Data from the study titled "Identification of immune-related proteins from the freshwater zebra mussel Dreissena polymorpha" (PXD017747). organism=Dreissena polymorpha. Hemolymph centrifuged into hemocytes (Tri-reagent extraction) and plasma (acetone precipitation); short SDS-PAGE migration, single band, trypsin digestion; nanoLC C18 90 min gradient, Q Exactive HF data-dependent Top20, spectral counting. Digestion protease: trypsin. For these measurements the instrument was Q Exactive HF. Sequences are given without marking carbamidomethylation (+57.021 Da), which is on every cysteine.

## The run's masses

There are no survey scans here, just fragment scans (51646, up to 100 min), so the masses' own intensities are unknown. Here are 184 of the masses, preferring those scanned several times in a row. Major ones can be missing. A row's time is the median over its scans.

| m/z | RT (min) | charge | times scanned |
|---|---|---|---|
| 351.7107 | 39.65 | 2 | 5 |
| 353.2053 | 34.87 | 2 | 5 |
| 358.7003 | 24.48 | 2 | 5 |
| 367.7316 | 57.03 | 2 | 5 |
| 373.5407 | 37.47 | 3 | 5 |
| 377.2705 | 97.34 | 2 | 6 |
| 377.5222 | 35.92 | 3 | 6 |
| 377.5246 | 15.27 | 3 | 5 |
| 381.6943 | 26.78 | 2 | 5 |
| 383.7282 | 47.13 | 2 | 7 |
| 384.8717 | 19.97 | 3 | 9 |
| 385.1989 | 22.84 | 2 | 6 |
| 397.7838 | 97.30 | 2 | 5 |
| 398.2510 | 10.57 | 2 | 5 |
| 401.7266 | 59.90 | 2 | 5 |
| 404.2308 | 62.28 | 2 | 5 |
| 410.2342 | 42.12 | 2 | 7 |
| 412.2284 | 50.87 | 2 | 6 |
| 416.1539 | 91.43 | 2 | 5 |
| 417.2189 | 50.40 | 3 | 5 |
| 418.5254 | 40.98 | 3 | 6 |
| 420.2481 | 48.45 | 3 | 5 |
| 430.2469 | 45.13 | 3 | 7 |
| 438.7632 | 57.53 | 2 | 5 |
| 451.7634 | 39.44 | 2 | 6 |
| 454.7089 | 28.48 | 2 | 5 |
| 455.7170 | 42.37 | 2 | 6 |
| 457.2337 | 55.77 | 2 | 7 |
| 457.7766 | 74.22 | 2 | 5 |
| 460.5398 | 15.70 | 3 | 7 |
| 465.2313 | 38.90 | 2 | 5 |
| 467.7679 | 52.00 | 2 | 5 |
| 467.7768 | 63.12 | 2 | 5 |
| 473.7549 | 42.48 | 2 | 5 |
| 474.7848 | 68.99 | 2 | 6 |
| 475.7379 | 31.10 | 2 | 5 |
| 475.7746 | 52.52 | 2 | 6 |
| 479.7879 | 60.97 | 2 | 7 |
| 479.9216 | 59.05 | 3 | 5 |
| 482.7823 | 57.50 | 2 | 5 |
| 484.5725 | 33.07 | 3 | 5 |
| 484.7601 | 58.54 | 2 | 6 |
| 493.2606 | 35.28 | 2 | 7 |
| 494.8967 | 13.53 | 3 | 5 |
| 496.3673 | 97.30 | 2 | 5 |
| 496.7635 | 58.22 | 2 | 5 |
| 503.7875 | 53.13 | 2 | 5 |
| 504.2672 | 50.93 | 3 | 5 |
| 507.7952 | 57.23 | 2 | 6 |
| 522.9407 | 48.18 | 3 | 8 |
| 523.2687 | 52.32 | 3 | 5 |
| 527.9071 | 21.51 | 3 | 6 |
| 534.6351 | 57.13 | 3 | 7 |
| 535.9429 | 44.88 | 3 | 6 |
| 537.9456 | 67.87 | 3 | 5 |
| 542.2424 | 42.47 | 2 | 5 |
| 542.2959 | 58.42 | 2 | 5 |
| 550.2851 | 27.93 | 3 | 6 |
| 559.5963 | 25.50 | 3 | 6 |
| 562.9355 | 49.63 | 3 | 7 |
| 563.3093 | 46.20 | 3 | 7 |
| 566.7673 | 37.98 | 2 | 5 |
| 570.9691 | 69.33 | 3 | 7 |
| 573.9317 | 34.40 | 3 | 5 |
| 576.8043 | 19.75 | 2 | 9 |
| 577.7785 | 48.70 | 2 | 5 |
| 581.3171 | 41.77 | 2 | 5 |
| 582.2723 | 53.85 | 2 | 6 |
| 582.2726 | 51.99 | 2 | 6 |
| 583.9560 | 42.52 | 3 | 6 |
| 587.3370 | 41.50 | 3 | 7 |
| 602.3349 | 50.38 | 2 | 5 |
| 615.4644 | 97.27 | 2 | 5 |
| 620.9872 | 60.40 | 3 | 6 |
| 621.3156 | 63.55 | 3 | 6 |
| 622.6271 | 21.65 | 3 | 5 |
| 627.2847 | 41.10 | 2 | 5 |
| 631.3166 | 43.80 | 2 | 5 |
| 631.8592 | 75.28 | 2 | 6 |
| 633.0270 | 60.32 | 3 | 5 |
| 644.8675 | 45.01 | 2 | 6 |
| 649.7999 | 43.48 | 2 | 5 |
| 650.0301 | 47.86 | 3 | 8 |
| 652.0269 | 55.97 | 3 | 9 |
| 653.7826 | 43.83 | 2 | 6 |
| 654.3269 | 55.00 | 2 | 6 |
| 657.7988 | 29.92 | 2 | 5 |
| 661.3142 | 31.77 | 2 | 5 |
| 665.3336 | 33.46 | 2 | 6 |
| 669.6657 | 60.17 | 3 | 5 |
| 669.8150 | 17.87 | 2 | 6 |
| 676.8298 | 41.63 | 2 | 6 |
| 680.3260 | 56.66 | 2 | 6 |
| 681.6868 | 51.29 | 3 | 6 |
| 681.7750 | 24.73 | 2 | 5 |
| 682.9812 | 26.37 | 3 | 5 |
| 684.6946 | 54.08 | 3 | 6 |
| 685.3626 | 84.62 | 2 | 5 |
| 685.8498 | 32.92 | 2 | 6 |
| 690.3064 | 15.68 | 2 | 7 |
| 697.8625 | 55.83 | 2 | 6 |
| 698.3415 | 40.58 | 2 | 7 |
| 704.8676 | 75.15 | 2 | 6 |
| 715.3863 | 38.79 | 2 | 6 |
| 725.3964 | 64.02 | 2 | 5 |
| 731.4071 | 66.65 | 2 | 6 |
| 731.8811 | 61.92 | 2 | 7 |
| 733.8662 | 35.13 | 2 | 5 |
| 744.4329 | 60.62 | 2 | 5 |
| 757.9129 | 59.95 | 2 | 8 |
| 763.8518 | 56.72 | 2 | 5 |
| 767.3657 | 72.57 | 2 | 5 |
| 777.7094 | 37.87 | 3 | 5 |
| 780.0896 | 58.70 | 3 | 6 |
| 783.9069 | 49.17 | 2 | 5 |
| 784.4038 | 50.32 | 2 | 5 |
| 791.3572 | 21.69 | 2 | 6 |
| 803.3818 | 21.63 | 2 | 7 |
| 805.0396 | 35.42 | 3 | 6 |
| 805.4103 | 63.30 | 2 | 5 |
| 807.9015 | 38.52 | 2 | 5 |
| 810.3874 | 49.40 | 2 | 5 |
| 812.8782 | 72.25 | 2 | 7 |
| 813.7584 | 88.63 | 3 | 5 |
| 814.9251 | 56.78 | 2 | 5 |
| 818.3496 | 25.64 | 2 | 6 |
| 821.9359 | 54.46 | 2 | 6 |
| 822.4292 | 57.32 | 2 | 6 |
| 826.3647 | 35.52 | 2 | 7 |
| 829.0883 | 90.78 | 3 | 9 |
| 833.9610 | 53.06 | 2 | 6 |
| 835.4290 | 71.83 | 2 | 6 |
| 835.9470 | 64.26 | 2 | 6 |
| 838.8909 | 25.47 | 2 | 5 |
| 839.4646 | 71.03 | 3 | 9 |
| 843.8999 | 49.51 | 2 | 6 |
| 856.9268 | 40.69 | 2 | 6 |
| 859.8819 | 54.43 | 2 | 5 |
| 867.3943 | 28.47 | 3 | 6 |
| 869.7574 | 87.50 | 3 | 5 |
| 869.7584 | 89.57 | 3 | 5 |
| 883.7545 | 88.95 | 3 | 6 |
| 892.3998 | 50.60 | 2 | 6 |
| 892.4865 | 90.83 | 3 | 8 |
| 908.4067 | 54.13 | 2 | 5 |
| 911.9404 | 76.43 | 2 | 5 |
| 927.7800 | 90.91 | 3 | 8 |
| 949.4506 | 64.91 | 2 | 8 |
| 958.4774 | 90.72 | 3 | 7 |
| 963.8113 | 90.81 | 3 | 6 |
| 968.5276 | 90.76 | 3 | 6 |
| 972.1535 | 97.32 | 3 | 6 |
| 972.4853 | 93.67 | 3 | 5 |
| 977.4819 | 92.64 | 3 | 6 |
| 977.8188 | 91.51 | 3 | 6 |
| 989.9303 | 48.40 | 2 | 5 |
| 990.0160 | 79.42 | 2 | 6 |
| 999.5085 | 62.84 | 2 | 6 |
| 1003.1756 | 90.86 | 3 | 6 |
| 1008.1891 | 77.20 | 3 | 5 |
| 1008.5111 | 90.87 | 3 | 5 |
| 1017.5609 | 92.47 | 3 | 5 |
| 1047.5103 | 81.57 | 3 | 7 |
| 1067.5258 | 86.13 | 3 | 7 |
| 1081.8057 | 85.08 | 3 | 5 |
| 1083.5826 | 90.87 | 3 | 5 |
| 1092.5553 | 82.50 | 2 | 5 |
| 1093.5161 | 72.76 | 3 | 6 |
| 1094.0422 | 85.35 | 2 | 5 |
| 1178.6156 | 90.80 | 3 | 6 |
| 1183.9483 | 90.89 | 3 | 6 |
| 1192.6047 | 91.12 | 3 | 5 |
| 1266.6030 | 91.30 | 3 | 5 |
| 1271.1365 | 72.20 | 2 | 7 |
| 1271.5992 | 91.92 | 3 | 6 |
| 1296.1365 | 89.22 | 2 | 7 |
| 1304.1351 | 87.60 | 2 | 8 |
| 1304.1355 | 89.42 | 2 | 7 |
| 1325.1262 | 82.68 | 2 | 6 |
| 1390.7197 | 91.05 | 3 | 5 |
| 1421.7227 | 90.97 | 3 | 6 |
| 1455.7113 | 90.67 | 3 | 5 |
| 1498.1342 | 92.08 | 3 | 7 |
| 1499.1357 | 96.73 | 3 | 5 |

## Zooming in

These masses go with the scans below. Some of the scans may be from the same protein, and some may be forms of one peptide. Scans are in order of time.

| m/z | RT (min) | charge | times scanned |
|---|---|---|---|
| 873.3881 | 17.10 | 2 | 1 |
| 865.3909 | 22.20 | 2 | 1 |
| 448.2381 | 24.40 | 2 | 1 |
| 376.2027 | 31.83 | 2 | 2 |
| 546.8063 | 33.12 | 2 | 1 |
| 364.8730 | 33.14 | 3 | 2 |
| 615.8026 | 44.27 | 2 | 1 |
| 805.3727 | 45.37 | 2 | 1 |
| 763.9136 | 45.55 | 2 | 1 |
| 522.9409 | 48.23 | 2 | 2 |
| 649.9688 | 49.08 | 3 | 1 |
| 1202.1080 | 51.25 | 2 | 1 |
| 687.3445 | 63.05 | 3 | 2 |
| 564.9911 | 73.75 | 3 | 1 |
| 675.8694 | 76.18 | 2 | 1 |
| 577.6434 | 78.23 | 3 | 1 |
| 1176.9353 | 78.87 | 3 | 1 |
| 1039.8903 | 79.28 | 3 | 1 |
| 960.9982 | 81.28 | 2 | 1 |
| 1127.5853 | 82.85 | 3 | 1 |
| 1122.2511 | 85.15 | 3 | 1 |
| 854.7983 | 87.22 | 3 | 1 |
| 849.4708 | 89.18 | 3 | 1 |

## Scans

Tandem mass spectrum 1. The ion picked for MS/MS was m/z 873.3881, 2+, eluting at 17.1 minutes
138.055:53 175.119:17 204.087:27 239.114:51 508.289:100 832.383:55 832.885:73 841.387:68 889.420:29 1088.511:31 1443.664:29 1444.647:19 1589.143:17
Top candidate: HTGTM[Oxidation]NAQHEDYGIR [highly likely, 90%]
Marked peaks: y1 = 175.12; b2 = 239.11; y4 = 508.29; precursor-64^2 = 841.39; y7 = 889.42; y9 = 1088.51; y13-64 = 1443.66

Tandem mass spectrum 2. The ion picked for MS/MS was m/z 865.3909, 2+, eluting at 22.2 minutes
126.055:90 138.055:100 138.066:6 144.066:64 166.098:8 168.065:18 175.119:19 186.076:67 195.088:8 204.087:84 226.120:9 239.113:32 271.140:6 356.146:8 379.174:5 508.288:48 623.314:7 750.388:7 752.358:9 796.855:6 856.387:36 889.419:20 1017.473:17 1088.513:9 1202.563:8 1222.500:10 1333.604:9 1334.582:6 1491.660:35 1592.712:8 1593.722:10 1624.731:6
Compared with scan 1, this peptide measures about 15.99 Da lighter. The peaks in common include scan 1's b2, y1, y4, y7 and y9.
Top candidate: HTGTMNAQHEDYGIR [almost certain, 99%]
Marked peaks: y1 = 175.12; b2 = 239.11; b4-18 = 379.17; y4 = 508.29; y5 = 623.31; y6 = 752.36; y14^2 = 796.86; precursor-18^2 = 856.39; y7 = 889.42; y8 = 1017.47; y9 = 1088.51; y10 = 1202.56; b11 = 1222.50; y11 = 1333.60; y13 = 1491.66; y14 = 1592.71; y14 M+1 = 1593.72

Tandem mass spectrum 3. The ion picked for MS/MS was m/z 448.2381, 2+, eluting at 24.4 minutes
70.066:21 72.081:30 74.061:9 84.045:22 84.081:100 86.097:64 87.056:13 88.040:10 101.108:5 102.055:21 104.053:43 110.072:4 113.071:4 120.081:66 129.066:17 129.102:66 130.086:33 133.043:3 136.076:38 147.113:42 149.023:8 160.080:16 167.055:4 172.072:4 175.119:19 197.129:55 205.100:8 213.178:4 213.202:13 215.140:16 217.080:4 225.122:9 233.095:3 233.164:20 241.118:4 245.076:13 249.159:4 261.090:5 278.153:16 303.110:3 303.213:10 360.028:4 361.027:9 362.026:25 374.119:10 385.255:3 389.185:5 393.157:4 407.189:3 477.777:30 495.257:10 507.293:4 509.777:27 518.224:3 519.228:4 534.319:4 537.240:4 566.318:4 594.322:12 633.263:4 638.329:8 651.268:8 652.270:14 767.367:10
Top candidate: KEMFNVK [almost certain, 98%]
Marked peaks: imm(V) = 72.08; imm(E-18) = 84.05; imm(K-17) = 84.08; imm(N) = 87.06; a1 = 101.11; imm(E) = 102.06; imm(M) = 104.05; imm(F) = 120.08; y1-18 = 129.10; y1-17 = 130.09; y1 = 147.11; b2-17 = 241.12; b3 = 389.19; int. MFN = 393.16; y4 = 507.29; b4-17 = 519.23; b5-17 = 633.26; y5 = 638.33; y6 = 767.37

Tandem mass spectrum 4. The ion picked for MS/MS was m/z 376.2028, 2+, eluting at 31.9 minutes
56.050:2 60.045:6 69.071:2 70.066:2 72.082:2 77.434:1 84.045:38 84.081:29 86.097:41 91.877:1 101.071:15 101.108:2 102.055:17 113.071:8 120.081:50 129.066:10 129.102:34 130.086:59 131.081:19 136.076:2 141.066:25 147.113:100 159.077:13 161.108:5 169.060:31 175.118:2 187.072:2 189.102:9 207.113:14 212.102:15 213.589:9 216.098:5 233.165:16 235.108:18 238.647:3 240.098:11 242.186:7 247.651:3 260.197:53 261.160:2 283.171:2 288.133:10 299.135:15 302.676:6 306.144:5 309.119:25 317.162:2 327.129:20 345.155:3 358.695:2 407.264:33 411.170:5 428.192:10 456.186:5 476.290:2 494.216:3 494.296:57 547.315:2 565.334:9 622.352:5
Top candidate: EGASFIK [almost certain, 99%]
Marked peaks: imm(S) = 60.05; imm(E-18) = 84.05; imm(K-17) = 84.08; imm(L/I) = 86.10; int. GA-28 = 101.07; imm(K) = 101.11; a1 = 102.06; imm(F) = 120.08; int. GA = 129.07; y1-18 = 129.10; y1-17 = 130.09; y1 = 147.11; a2 = 159.08; b2-18 = 169.06; b2 = 187.07; int. SF-28 = 207.11; int. GAS = 216.10; int. FI-28 = 233.17; int. SF = 235.11; y4-18^2 = 238.65; b3-18 = 240.10; y2-18 = 242.19; y4^2 = 247.65; y2 = 260.20; int. FI = 261.16; y5^2 = 283.17; int. ASF-18 = 288.13; y6-18^2 = 302.68; int. ASF = 306.14; b4-18 = 327.13; y3 = 407.26; y4-18 = 476.29; y4 = 494.30; y5-18 = 547.32; y5 = 565.33; y6 = 622.35

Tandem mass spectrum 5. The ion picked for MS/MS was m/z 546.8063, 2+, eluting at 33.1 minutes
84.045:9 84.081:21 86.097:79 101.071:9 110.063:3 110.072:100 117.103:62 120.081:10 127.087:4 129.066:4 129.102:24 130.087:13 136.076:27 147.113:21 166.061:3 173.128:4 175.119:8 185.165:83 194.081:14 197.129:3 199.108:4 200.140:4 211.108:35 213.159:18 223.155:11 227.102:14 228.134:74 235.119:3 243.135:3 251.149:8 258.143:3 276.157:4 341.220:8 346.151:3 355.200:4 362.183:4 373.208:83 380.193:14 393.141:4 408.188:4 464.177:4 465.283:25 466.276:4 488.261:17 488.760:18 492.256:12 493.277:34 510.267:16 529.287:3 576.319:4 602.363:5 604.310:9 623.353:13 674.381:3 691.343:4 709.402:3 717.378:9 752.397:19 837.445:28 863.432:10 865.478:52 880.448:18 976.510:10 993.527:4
Top candidate: VQLELHPEK [almost certain, 99%]
Marked peaks: imm(E-18) = 84.05; imm(K-17) = 84.08; imm(L/I) = 86.10; imm(Q) = 101.07; imm(H) = 110.07; y1-18 = 129.10; y1-17 = 130.09; y1 = 147.11; int. PE-28 = 199.11; a2 = 200.14; b2-17 = 211.11; int. LH-28 = 223.16; int. PE = 227.10; b2 = 228.13; int. HP = 235.12; int. LE = 243.14; int. LH = 251.15; y2-18 = 258.14; y2 = 276.16; b3 = 341.22; y3-18 = 355.20; int. ELH-18 = 362.18; y3 = 373.21; int. ELH = 380.19; y8-18^2 = 488.26; y8-17^2 = 488.76; y4-18 = 492.26; int. LELH = 493.28; y4 = 510.27; y5 = 623.35; y6 = 752.40; y7 = 865.48; y8-17 = 976.51; y8 = 993.53

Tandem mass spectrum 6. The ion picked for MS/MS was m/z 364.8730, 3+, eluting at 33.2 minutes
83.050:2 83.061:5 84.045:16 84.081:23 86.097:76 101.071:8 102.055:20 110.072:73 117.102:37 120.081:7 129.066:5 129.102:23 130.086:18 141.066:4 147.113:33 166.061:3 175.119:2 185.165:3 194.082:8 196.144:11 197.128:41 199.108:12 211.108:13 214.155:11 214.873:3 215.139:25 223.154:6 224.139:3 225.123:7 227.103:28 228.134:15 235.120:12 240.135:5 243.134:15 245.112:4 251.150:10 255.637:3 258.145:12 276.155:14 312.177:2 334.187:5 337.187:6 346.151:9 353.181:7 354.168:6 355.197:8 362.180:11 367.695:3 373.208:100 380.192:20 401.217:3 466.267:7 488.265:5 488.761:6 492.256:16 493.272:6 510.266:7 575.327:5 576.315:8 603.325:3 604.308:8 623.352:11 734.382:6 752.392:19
The same neutral mass as scan 5, at another charge and at about the same time. Recurring here: scan 5's b2, y1, y2, y3, y4, y5 and y6.
Top candidate: VQLELHPEK [almost certain, 99%]
Marked peaks: imm(E-18) = 84.05; imm(K-17) = 84.08; imm(L/I) = 86.10; imm(Q) = 101.07; imm(E) = 102.06; imm(H) = 110.07; y1-18 = 129.10; y1-17 = 130.09; y1 = 147.11; int. PE-28 = 199.11; b2-17 = 211.11; int. LE-28 = 215.14; int. LH-28 = 223.15; int. LE-18 = 225.12; int. PE = 227.10; b2 = 228.13; int. HP = 235.12; int. LE = 243.13; int. LH = 251.15; y4^2 = 255.64; y2-18 = 258.15; y2 = 276.16; y5^2 = 312.18; y3-18 = 355.20; int. ELH-18 = 362.18; y6-18^2 = 367.70; y3 = 373.21; int. ELH = 380.19; y8-18^2 = 488.27; y8-17^2 = 488.76; y4-18 = 492.26; y4 = 510.27; y5 = 623.35; y6-18 = 734.38; y6 = 752.39

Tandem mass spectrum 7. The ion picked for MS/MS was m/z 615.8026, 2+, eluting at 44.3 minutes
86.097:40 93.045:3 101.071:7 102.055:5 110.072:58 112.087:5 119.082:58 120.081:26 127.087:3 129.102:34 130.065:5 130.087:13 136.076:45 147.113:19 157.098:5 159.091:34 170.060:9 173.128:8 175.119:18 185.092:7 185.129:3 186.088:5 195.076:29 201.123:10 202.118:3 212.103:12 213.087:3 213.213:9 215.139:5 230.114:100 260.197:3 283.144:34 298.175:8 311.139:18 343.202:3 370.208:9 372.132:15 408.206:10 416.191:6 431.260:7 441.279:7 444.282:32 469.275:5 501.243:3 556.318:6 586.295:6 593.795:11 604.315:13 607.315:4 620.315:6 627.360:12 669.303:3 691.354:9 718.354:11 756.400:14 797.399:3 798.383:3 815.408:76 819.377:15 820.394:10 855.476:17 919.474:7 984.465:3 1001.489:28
Top candidate: TQWPNCPSIK [almost certain, 99%]
Marked peaks: imm(L/I) = 86.10; imm(Q) = 101.07; y1-18 = 129.10; y1-17 = 130.09; y1 = 147.11; int. PS-28 = 157.10; imm(W) = 159.09; int. SI-28 = 173.13; int. PS = 185.09; int. SI = 201.12; a2 = 202.12; b2-18 = 212.10; b2-17 = 213.09; b2 = 230.11; y2 = 260.20; int. PSI = 298.18; int. PNC = 372.13; y7^2 = 408.21; b3 = 416.19; y4 = 444.28; y8^2 = 501.24; y5 = 604.32; int. PNCPSI = 669.30; y6 = 718.35; y7-18 = 797.40; y7-17 = 798.38; y7 = 815.41; y8-17 = 984.47; y8 = 1001.49

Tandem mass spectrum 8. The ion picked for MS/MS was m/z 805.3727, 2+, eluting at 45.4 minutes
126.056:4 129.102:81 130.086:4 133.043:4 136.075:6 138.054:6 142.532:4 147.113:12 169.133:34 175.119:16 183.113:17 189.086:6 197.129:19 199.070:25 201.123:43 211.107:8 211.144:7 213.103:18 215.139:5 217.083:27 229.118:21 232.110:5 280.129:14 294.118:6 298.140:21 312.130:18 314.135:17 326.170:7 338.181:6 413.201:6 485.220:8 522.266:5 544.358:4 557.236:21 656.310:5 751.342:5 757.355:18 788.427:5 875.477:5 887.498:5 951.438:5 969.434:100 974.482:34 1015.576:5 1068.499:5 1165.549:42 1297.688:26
Top candidate: EVSEPVPDTVCYSK [almost certain, 99%]
Marked peaks: y1-18 = 129.10; y1-17 = 130.09; imm(C(cam)) = 133.04; imm(Y) = 136.08; y1 = 147.11; int. PV-28 = 169.13; int. SE-28 = 189.09; int. PV = 197.13; int. SE-18 = 199.07; a2 = 201.12; b2-18 = 211.11; int. SE = 217.08; b2 = 229.12; b3-18 = 298.14; int. SEP = 314.14; int. EPV = 326.17; int. VSEP = 413.20; y8^2 = 485.22; y4 = 557.24; y5 = 656.31; y6 = 757.36; y8 = 969.43; y9 = 1068.50; y10 = 1165.55

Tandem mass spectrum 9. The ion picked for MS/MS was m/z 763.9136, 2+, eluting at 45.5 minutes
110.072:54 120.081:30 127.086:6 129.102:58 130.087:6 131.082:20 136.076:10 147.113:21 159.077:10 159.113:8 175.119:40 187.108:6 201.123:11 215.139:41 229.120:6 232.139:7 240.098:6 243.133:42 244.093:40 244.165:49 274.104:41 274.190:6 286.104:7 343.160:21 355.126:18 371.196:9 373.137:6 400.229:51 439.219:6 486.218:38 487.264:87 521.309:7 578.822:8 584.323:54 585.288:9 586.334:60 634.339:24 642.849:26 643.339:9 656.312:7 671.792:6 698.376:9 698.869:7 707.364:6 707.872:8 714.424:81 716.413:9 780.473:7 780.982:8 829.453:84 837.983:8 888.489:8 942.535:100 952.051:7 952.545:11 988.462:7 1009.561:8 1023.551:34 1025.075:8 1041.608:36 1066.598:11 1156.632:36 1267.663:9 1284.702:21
Top candidate: LEQDVLDKVSPAGR [more likely than not, 70%] / LEQDVIDKVSPAGR [less likely, 30%]
These differ only by I and L, which have the same mass.
Marked peaks, assuming the first: int. VS-28 = 159.11; y1 = 175.12; int. VS = 187.11; int. LD-28 = 201.12; a2 = 215.14; int. LD = 229.12; y2 = 232.14; b2 = 243.13; int. QD = 244.09; int. QDV = 343.16; int. EQD-18 = 355.13; b3 = 371.20; int. EQD = 373.14; y4 = 400.23; b4 = 486.22; y5 = 487.26; y10^2 = 521.31; y11^2 = 578.82; b5 = 585.29; y6 = 586.33; y12-17^2 = 634.34; y12^2 = 642.85; b6 = 698.38; y13-17^2 = 698.87; y13^2 = 707.36; y13^2 M+1 = 707.87; y7 = 714.42; y8 = 829.45; y9 = 942.54; b9-17 = 1023.55; y10 = 1041.61; y11 = 1156.63; y12-17 = 1267.66; y12 = 1284.70

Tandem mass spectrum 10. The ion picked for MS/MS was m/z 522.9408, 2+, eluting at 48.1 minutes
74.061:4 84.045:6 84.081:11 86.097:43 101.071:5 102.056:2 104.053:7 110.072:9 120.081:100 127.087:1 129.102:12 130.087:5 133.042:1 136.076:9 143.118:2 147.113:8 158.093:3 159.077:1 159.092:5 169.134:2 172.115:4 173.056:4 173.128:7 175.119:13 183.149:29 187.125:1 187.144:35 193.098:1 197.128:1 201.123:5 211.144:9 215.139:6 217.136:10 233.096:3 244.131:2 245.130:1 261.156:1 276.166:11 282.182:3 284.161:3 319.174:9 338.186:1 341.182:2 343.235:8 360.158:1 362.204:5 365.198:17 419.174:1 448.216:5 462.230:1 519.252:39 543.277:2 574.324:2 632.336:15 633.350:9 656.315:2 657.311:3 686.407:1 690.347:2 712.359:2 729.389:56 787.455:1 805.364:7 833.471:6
Top candidate: unassigned

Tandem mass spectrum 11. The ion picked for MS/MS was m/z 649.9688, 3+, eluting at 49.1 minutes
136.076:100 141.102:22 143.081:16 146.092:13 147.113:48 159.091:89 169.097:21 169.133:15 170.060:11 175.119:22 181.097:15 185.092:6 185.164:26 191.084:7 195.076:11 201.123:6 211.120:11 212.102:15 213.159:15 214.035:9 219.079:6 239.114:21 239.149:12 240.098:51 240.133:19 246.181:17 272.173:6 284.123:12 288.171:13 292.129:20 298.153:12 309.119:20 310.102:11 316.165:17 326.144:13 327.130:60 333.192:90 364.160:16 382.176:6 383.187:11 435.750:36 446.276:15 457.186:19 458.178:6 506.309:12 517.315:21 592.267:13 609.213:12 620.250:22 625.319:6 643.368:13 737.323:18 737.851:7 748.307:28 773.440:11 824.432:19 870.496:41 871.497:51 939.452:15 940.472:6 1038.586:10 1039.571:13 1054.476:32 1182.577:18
Top candidate: QQSMYQKDDGSYAIWK [almost certain, 99%]
Marked peaks: imm(Y) = 136.08; y1 = 147.11; imm(W) = 159.09; int. SM-28 = 191.08; int. SM = 219.08; b2-18 = 239.11; b2-17 = 240.10; int. YQ = 292.13; a3 = 316.17; b3-18 = 326.14; b3-17 = 327.13; y2 = 333.19; y3 = 446.28; b4-18 = 457.19; y4 = 517.32; b5-18 = 620.25; b6-18 = 748.31; y7 = 824.43; y8 = 939.45; y9 = 1054.48; y10 = 1182.58

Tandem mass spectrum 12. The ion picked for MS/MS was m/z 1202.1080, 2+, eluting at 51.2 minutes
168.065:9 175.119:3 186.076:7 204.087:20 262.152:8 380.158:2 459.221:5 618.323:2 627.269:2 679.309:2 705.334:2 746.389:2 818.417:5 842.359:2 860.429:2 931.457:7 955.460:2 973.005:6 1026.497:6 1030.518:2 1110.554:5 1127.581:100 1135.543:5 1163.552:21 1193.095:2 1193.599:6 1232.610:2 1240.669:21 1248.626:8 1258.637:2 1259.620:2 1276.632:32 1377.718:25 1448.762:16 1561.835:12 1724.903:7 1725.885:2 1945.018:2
Top candidate: TNKDGYYLAHIPVANQNLESR [almost certain, 99%]
Marked peaks: y1 = 175.12; y2 = 262.15; b4 = 459.22; y5 = 618.32; b6 = 679.31; y6 = 746.39; b7 = 842.36; y7 = 860.43; y8 = 931.46; b8 = 955.46; y17^2 = 973.01; b9 = 1026.50; y9 = 1030.52; y10-17 = 1110.55; y10 = 1127.58; b10 = 1163.55; precursor-18^2 = 1193.10; precursor-17^2 = 1193.60; y11 = 1240.67; b11-18 = 1258.64; b11-17 = 1259.62; b11 = 1276.63; y12 = 1377.72; y13 = 1448.76; y14 = 1561.84; y15 = 1724.90; y17 = 1945.02

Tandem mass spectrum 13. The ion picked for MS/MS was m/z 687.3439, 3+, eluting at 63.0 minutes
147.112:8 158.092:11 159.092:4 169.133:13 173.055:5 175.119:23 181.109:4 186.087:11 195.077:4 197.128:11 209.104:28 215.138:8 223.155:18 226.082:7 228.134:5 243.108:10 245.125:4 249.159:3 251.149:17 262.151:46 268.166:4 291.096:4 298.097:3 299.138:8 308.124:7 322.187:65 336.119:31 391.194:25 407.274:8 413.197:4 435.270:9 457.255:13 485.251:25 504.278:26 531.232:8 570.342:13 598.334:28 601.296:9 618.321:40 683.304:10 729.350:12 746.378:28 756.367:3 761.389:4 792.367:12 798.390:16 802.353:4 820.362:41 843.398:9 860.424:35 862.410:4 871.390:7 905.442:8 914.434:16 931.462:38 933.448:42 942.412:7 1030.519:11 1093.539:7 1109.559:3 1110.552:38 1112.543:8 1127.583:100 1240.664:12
Against scan 12, this peptide measures about 343.19 Da lighter. The peaks in common include scan 12's y1, y2, y5, y6, y7, y8, y10 and y11. Shifted by that mass: scan 12's b6 to 336.12 (b3 here), b9 to 683.30 (b6 here), b10 to 820.36 (b7 here), b11 to 933.45 (b8 here).
Top candidate: DGYYLAHIPVANQNLESR [almost certain, 99%]
Marked peaks: y1-17 = 158.09; int. PV-28 = 169.13; b2 = 173.06; y1 = 175.12; int. AH-28 = 181.11; int. AN = 186.09; int. PV = 197.13; int. AH = 209.10; int. HI-28 = 223.16; int. NL = 228.13; int. NQ = 243.11; y2-17 = 245.13; int. HI = 251.15; y2 = 262.15; int. PVA = 268.17; a3 = 308.12; int. LAH = 322.19; b3 = 336.12; y3 = 391.19; int. LAHI = 435.27; int. YLAH = 485.25; y4 = 504.28; y5-17 = 601.30; y5 = 618.32; b6 = 683.30; y6-17 = 729.35; y6 = 746.38; a7 = 792.37; b7-18 = 802.35; b7 = 820.36; y7-17 = 843.40; y7 = 860.42; y8-17 = 914.43; y8 = 931.46; b8 = 933.45; precursor^2 = 1030.52; y10-17 = 1110.55; y10 = 1127.58; y11 = 1240.66

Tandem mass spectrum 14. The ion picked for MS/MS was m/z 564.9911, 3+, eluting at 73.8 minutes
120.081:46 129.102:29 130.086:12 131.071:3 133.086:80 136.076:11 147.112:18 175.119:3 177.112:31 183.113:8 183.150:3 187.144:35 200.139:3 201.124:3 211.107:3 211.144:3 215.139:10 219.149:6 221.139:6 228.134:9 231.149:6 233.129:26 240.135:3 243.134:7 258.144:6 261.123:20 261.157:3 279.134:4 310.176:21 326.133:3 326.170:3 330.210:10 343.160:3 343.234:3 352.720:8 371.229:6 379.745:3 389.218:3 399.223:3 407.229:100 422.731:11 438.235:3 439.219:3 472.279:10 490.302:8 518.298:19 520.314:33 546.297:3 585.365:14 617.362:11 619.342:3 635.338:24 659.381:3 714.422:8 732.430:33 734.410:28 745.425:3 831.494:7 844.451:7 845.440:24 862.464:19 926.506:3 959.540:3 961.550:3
Top candidate: TLKELFVQVDLPYK [almost certain, 99%]
Marked peaks: imm(F) = 120.08; y1-18 = 129.10; y1-17 = 130.09; imm(Y) = 136.08; y1 = 147.11; int. LP-28 = 183.15; a2 = 187.14; int. VQ-28 = 200.14; int. LP = 211.14; b2 = 215.14; int. VQ = 228.13; int. PY-28 = 233.13; int. KE-18 = 240.14; int. EL = 243.13; int. KE = 258.14; int. PY = 261.12; y2 = 310.18; int. DLP = 326.17; int. QVD = 343.16; b3 = 343.23; int. LKE = 371.23; y3-18 = 389.22; y3 = 407.23; y7-18^2 = 422.73; b4 = 472.28; int. KELF = 518.30; y4 = 520.31; y9-17^2 = 546.30; b5 = 585.37; y5 = 635.34; b6-18 = 714.42; b6 = 732.43; y6 = 734.41; b7 = 831.49; y7-18 = 844.45; y7-17 = 845.44; y7 = 862.46; b8 = 959.54; y8 = 961.55

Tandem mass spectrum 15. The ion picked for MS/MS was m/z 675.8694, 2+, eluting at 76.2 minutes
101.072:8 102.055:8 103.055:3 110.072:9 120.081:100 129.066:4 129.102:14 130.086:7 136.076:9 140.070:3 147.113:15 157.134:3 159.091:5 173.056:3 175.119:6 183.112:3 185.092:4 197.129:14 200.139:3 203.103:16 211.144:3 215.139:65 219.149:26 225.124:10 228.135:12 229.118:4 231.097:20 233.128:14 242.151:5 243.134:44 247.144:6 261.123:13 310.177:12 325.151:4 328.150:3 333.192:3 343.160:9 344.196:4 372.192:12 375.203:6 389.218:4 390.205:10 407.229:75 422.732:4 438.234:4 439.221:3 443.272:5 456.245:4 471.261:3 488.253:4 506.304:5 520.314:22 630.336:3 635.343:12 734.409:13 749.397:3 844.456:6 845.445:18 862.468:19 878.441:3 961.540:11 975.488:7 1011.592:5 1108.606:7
Compared with scan 14, this peptide measures about 342.23 Da lighter. Recurring here: scan 14's y1, y2, y3, y4, y5, y6, y7 and y8. Shifted by that mass: scan 14's b5 to 243.13 (b2 here), b6 to 390.21 (b3 here).
Top candidate: ELFVQVDLPYK [almost certain, 99%]
Marked peaks: imm(Q) = 101.07; a1 = 102.06; imm(F) = 120.08; y1-18 = 129.10; y1-17 = 130.09; imm(Y) = 136.08; y1 = 147.11; int. VQ-28 = 200.14; int. LP = 211.14; a2 = 215.14; int. FV-28 = 219.15; b2-18 = 225.12; int. VQ = 228.14; int. DL = 229.12; int. PY-28 = 233.13; b2 = 243.13; int. FV = 247.14; int. PY = 261.12; y2 = 310.18; int. QVD = 343.16; b3-18 = 372.19; int. FVQ = 375.20; y3-18 = 389.22; b3 = 390.21; y3 = 407.23; y7-18^2 = 422.73; int. QVDL = 456.25; b4-18 = 471.26; y4 = 520.31; y5 = 635.34; y6 = 734.41; y7-18 = 844.46; y7-17 = 845.45; y7 = 862.47; y8 = 961.54; y9 = 1108.61

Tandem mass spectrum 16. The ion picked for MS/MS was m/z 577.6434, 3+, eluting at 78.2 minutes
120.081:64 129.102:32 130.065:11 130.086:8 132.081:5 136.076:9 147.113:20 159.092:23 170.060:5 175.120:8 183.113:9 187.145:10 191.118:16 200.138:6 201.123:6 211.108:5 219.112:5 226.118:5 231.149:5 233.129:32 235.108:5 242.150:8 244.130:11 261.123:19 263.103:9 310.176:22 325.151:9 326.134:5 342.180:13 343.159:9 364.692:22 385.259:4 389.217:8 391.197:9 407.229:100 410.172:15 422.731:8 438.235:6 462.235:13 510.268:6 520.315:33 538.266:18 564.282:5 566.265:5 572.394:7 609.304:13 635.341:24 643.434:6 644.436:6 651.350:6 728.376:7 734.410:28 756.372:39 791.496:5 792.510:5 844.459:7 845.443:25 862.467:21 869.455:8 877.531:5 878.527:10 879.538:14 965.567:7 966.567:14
Against scan 14, this peptide measures about 37.96 Da heavier. The peaks in common include scan 14's y1, y2, y3, y4, y5, y6 and y7. Moved by the same mass: that scan's b7 to 869.46.
Top candidate: TLKELFVQVDLPYK + a potassium ion in place of a proton (+37.956 Da) (site open) [highly likely, 90%]
Marked peaks: imm(F) = 120.08; y1-18 = 129.10; y1-17 = 130.09; imm(Y) = 136.08; y1 = 147.11; a2 = 187.15; int. PY-28 = 233.13; int. PY = 261.12; y2 = 310.18; int. QVD = 343.16; y3-18 = 389.22; y3 = 407.23; y7-18^2 = 422.73; y4 = 520.32; y5 = 635.34; y6 = 734.41; y7-18 = 844.46; y7-17 = 845.44; y7 = 862.47; b7 = 869.46

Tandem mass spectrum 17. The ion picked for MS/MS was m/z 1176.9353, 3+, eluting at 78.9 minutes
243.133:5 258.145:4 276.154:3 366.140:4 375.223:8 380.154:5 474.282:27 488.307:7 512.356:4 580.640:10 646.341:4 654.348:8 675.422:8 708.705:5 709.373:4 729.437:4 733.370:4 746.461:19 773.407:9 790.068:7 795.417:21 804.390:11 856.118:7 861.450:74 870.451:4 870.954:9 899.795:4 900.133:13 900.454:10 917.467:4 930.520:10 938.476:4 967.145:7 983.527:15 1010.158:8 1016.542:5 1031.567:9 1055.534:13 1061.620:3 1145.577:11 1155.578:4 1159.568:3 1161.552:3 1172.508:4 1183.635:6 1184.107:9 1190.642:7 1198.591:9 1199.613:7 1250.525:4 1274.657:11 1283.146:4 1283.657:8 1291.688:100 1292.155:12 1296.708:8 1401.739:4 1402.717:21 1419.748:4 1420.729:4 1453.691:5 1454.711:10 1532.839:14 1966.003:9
Top candidate: KIKVYAPAFE[Carboxy]NCATEMVLQPYTGGSQILVEK [less likely, 25%] / KIKVYAPAFENCATE[Carboxy]MVLQPYTGGSQILVEK [less likely, 5%]
Positional isomers that this scan does not fully resolve.
Marked peaks, assuming the first: y2-18 = 258.15; y2 = 276.15; y3 = 375.22; y4 = 488.31; y12^2 = 646.34; y6 = 729.44; b12^2 = 733.37; y9 = 930.52; y10 = 1031.57; b18^2 = 1055.53; b20-17^2 = 1159.57; y12-17 = 1274.66; y12 = 1291.69; y13-18 = 1401.74; y13-17 = 1402.72; y13 = 1419.75; y14 = 1532.84

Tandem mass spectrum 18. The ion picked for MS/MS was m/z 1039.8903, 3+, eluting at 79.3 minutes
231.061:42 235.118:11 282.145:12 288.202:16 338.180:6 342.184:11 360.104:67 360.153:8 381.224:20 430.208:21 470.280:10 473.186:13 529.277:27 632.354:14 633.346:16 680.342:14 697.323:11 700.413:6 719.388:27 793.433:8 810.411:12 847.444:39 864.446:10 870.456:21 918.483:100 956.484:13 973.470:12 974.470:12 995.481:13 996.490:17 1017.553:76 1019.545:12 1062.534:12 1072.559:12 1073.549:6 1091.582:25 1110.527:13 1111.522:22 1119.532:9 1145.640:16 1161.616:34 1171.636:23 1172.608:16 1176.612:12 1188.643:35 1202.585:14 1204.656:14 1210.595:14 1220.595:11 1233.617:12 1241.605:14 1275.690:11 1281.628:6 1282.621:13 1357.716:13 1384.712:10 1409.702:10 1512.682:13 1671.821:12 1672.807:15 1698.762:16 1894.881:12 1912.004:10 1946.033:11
Top candidate: unknown

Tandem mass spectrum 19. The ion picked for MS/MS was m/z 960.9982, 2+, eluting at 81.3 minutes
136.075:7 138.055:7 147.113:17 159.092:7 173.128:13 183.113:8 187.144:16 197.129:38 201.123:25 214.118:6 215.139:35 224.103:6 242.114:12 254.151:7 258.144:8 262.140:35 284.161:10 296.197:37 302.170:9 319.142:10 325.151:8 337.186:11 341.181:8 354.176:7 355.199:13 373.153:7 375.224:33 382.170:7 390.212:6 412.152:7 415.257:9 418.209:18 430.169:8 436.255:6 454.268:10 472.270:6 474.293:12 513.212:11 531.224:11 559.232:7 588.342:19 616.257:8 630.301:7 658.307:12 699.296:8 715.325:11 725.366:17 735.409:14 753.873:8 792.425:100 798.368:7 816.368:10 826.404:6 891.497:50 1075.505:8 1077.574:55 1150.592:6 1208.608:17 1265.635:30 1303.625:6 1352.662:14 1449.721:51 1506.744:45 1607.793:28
Top candidate: LTVTGPSGMWVGFNVIDK [almost certain, 99%]
Marked peaks: y1 = 147.11; imm(W) = 159.09; int. TV-28 = 173.13; int. TV-18 = 183.11; a2 = 187.14; b2-18 = 197.13; int. TV = 201.12; int. NV = 214.12; b2 = 215.14; int. GPS-18 = 224.10; int. GPS = 242.11; int. VTG = 258.14; y2 = 262.14; int. TVT-18 = 284.16; b3-18 = 296.20; int. TVT = 302.17; int. GFN = 319.14; int. VTGP = 355.20; int. PSGM = 373.15; y3 = 375.22; b4 = 415.26; int. VGFN = 418.21; b5-18 = 454.27; y4 = 474.29; int. PSGMW = 559.23; int. PSGMWV = 658.31; y13^2 = 725.37; y6 = 735.41; y14^2 = 753.87; y7 = 792.43; y8 = 891.50; y9 = 1077.57; y10 = 1208.61; y11 = 1265.64; y12 = 1352.66; y13 = 1449.72; y14 = 1506.74; y15 = 1607.79

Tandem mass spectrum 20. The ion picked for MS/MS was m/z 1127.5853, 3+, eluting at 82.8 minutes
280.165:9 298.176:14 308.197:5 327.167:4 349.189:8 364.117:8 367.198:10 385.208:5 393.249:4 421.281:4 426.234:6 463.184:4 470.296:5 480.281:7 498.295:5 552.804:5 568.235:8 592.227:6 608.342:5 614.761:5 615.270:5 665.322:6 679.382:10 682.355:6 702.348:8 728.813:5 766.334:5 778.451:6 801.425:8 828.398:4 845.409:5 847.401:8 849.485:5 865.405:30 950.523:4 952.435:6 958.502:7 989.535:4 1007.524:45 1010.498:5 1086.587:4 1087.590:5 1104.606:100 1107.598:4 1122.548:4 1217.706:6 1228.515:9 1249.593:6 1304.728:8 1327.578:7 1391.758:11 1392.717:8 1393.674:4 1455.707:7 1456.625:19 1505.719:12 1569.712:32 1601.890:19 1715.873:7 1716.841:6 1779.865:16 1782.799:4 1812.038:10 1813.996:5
Top candidate: HLDDSPTVSM[Oxidation]EVELPLPLSSLPGTAVANAYIK [almost certain, 99%]
Marked peaks: int. PTV-18 = 280.17; int. PTV = 298.18; int. PLP = 308.20; int. PGTA = 327.17; int. SM[Oxidation]E = 364.12; int. SPTV = 385.21; int. LPLP = 421.28; int. PGTAV = 426.23; b4-18 = 463.18; int. PLSSL = 498.30; y11^2 = 552.80; b5 = 568.24; y5 = 608.34; b11^2 = 614.76; y6 = 679.38; b13^2 = 728.81; b7 = 766.33; y7 = 778.45; b8-18 = 847.40; y8 = 849.49; b8 = 865.41; y9 = 950.52; b9 = 952.44; y10-18 = 989.54; y11-18 = 1086.59; y11-17 = 1087.59; y11 = 1104.61; y12 = 1217.71; b11 = 1228.52; y13 = 1304.73; b12 = 1327.58; y14 = 1391.76; b13 = 1456.63; b14-64 = 1505.72; b14 = 1569.71; y16 = 1601.89; b16 = 1779.87; y18 = 1812.04

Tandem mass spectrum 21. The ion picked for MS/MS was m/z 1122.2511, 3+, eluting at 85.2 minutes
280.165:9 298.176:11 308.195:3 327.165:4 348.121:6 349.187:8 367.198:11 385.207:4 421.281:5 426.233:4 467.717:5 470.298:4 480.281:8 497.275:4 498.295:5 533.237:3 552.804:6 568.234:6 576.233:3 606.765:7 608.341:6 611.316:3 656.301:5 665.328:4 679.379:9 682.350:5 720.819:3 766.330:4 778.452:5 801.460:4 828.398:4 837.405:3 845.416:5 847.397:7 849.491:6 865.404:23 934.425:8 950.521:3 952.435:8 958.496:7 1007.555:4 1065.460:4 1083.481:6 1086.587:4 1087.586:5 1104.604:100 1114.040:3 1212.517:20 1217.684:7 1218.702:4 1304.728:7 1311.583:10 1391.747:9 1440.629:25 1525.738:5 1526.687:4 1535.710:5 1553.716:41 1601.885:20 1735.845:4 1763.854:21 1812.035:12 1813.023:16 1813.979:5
Against scan 20, this peptide measures about 16.00 Da lighter. The peaks in common include scan 20's y9, y11, y11^2, y12, y13, y14, y16 and y18. Shifted by that mass, divided by the ion's charge: that scan's b11 to 1212.52, b11^2 to 606.77, b12 to 1311.58, b13 to 1440.63, b13^2 to 720.82.
Top candidate: HLDDSPTVSMEVELPLPLSSLPGTAVANAYIK [almost certain, 99%]
Marked peaks: int. PTV-18 = 280.17; int. PTV = 298.18; int. PLP = 308.20; int. PGTA = 327.17; int. SME = 348.12; int. SPTV = 385.21; int. LPLP = 421.28; int. PGTAV = 426.23; b9-18^2 = 467.72; int. PGTAVA = 497.28; int. PLSSL = 498.30; b10-18^2 = 533.24; y11^2 = 552.80; b5 = 568.23; b11^2 = 606.77; y5 = 608.34; b12^2 = 656.30; y6 = 679.38; b13^2 = 720.82; b7 = 766.33; y7 = 778.45; y16^2 = 801.46; a8 = 837.41; b8-18 = 847.40; y8 = 849.49; b8 = 865.40; b9-18 = 934.43; y9 = 950.52; b9 = 952.44; y10 = 1007.56; b10-18 = 1065.46; b10 = 1083.48; y11-18 = 1086.59; y11-17 = 1087.59; y11 = 1104.60; b11 = 1212.52; y12 = 1217.68; y13 = 1304.73; b12 = 1311.58; y14 = 1391.75; b13 = 1440.63; b14-18 = 1535.71; b14 = 1553.72; y16 = 1601.89; b16 = 1763.85; y18 = 1812.04; y18 M+1 = 1813.02

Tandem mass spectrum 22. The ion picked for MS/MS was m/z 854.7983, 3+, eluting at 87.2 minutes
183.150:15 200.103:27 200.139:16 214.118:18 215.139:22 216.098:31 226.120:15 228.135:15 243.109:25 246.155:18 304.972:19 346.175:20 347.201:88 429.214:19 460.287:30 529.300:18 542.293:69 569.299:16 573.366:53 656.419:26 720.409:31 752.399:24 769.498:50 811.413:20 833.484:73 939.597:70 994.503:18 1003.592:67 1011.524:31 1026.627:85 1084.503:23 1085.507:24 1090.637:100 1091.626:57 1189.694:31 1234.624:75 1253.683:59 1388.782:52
Top candidate: VNTNININQVAQYSGILM[Oxidation]LITAR [almost certain, 99%]
Marked peaks: int. AQ = 200.10; int. NI-28 = 200.14; b2 = 214.12; int. IT = 215.14; int. NT = 216.10; int. NI = 228.14; int. NQ = 243.11; y2 = 246.16; y3 = 347.20; b4 = 429.21; y4 = 460.29; b5 = 542.29; y5 = 573.37; y6 = 720.41; b7-17 = 752.40; y7 = 833.48; y9-64 = 939.60; b9-17 = 994.50; y9 = 1003.59; b9 = 1011.52; y10-64 = 1026.63; y10 = 1090.64; y11-64 = 1189.69; y11 = 1253.68; y13-64 = 1388.78

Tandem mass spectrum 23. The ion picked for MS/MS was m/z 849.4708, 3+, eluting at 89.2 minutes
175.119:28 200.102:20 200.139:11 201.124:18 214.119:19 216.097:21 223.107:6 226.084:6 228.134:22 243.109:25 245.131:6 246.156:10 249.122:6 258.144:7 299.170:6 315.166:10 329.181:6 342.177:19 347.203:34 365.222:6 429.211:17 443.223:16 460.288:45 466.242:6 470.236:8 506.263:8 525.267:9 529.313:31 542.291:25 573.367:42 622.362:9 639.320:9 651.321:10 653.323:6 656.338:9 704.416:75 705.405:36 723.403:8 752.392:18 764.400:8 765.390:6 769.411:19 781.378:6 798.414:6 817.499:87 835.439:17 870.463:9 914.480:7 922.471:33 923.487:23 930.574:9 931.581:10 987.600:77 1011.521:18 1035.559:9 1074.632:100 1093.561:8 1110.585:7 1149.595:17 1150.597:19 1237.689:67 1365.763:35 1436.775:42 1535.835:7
Compared with scan 22, the neutral mass is about 15.98 Da lighter. Shared peaks include scan 22's b2, b4, b5, b9, y2, y3, y4 and y5. Moved by the same mass: that scan's y6 to 704.42, y7 to 817.50, y9 to 987.60, y10 to 1074.63, y11 to 1237.69.
Top candidate: VNTNININQVAQYSGILMLITAR [highly likely, 90%]
Marked peaks: y1 = 175.12; int. AQ = 200.10; int. NI-28 = 200.14; b2 = 214.12; int. NT = 216.10; int. NI = 228.13; int. NQ = 243.11; int. LM = 245.13; y2 = 246.16; int. SGI = 258.14; int. QVA = 299.17; b3 = 315.17; int. TNI = 329.18; int. NIN = 342.18; y3 = 347.20; b4 = 429.21; int. NTNI = 443.22; y4 = 460.29; int. NINQ = 470.24; b5-17 = 525.27; y10-17^2 = 529.31; b5 = 542.29; y5 = 573.37; b6-17 = 639.32; b6 = 656.34; y6 = 704.42; b7-17 = 752.39; b7 = 769.41; y7 = 817.50; y8 = 930.57; y8 M+1 = 931.58; y9 = 987.60; b9 = 1011.52; y10 = 1074.63; b10-17 = 1093.56; b10 = 1110.59; y11 = 1237.69; y12 = 1365.76; y13 = 1436.78; y14 = 1535.84

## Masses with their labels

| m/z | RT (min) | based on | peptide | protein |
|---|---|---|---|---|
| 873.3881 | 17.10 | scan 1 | HTGTM[Oxidation]NAQHEDYGIR | Complement component C3 (A0A9D4H4B5) |
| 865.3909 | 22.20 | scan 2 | HTGTMNAQHEDYGIR | Complement component C3 (A0A9D4H4B5) |
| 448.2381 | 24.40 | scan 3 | KEMFNVK | Complement component C3 (A0A9D4H4B5) |
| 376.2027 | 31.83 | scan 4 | EGASFIK | Complement component C3 (A0A9D4H4B5) |
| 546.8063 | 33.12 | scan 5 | VQLELHPEK | Complement component C3 (A0A9D4H4B5) |
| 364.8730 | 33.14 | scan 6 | VQLELHPEK | Complement component C3 (A0A9D4H4B5) |
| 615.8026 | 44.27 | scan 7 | TQWPNCPSIK | Cathepsin B-like cysteine proteinase (A0A9D4SAV5) |
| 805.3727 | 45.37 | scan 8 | EVSEPVPDTVCYSK | Complement component C3 (A0A9D4H4B5) |
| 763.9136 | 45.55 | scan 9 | LEQDVLDKVSPAGR (I or L uncertain) | Complement component C3 (A0A9D4H4B5) |
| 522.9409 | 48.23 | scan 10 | unlabelled | - |
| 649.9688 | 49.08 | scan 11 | QQSMYQKDDGSYAIWK | Complement component C3 (A0A9D4H4B5) |
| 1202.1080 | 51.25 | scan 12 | TNKDGYYLAHIPVANQNLESR | Complement component C3 (A0A9D4H4B5) |
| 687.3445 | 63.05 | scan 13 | DGYYLAHIPVANQNLESR | Complement component C3 (A0A9D4H4B5) |
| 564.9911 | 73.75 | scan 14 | TLKELFVQVDLPYK | Complement component C3 (A0A9D4H4B5) |
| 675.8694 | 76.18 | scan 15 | ELFVQVDLPYK | Complement component C3 (A0A9D4H4B5) |
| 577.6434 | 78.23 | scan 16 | TLKELFVQVDLPYK + a potassium ion in place of a proton (+37.956 Da) (site open) | Complement component C3 (A0A9D4H4B5) |
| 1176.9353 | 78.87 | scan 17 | KIKVYAPAFE[Carboxy]NCATEMVLQPYTGGSQILVEK (only a guess) | Complement component C3 (A0A9D4H4B5), if the peptide is right |
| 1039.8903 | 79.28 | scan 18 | unlabelled | - |
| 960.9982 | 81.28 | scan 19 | LTVTGPSGMWVGFNVIDK | Complement component C3 (A0A9D4H4B5) |
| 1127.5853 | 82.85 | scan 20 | HLDDSPTVSM[Oxidation]EVELPLPLSSLPGTAVANAYIK | Complement component C3 (A0A9D4H4B5) |
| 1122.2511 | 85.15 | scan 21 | HLDDSPTVSMEVELPLPLSSLPGTAVANAYIK | Complement component C3 (A0A9D4H4B5) |
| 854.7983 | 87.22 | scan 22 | VNTNININQVAQYSGILM[Oxidation]LITAR | Complement component C3 (A0A9D4H4B5) |
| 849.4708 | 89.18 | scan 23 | VNTNININQVAQYSGILMLITAR | Complement component C3 (A0A9D4H4B5) |

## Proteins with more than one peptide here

- Scans 1, 2, 3, 4, 5, 6, 8, 9, 11, 12, 13, 14, 15, 16, 19, 20, 21, 22 and 23: 14 peptides of Complement component C3 (DPMN_128616, A0A9D4H4B5). These scans cover residues 400-420, 455-484, 503-516, 542-550, 561-578, 683-696, 818-831, 835-841, 963-994, 1039-1053 and 1062-1077 of its 1083 residues. Scan 17 may belong here too.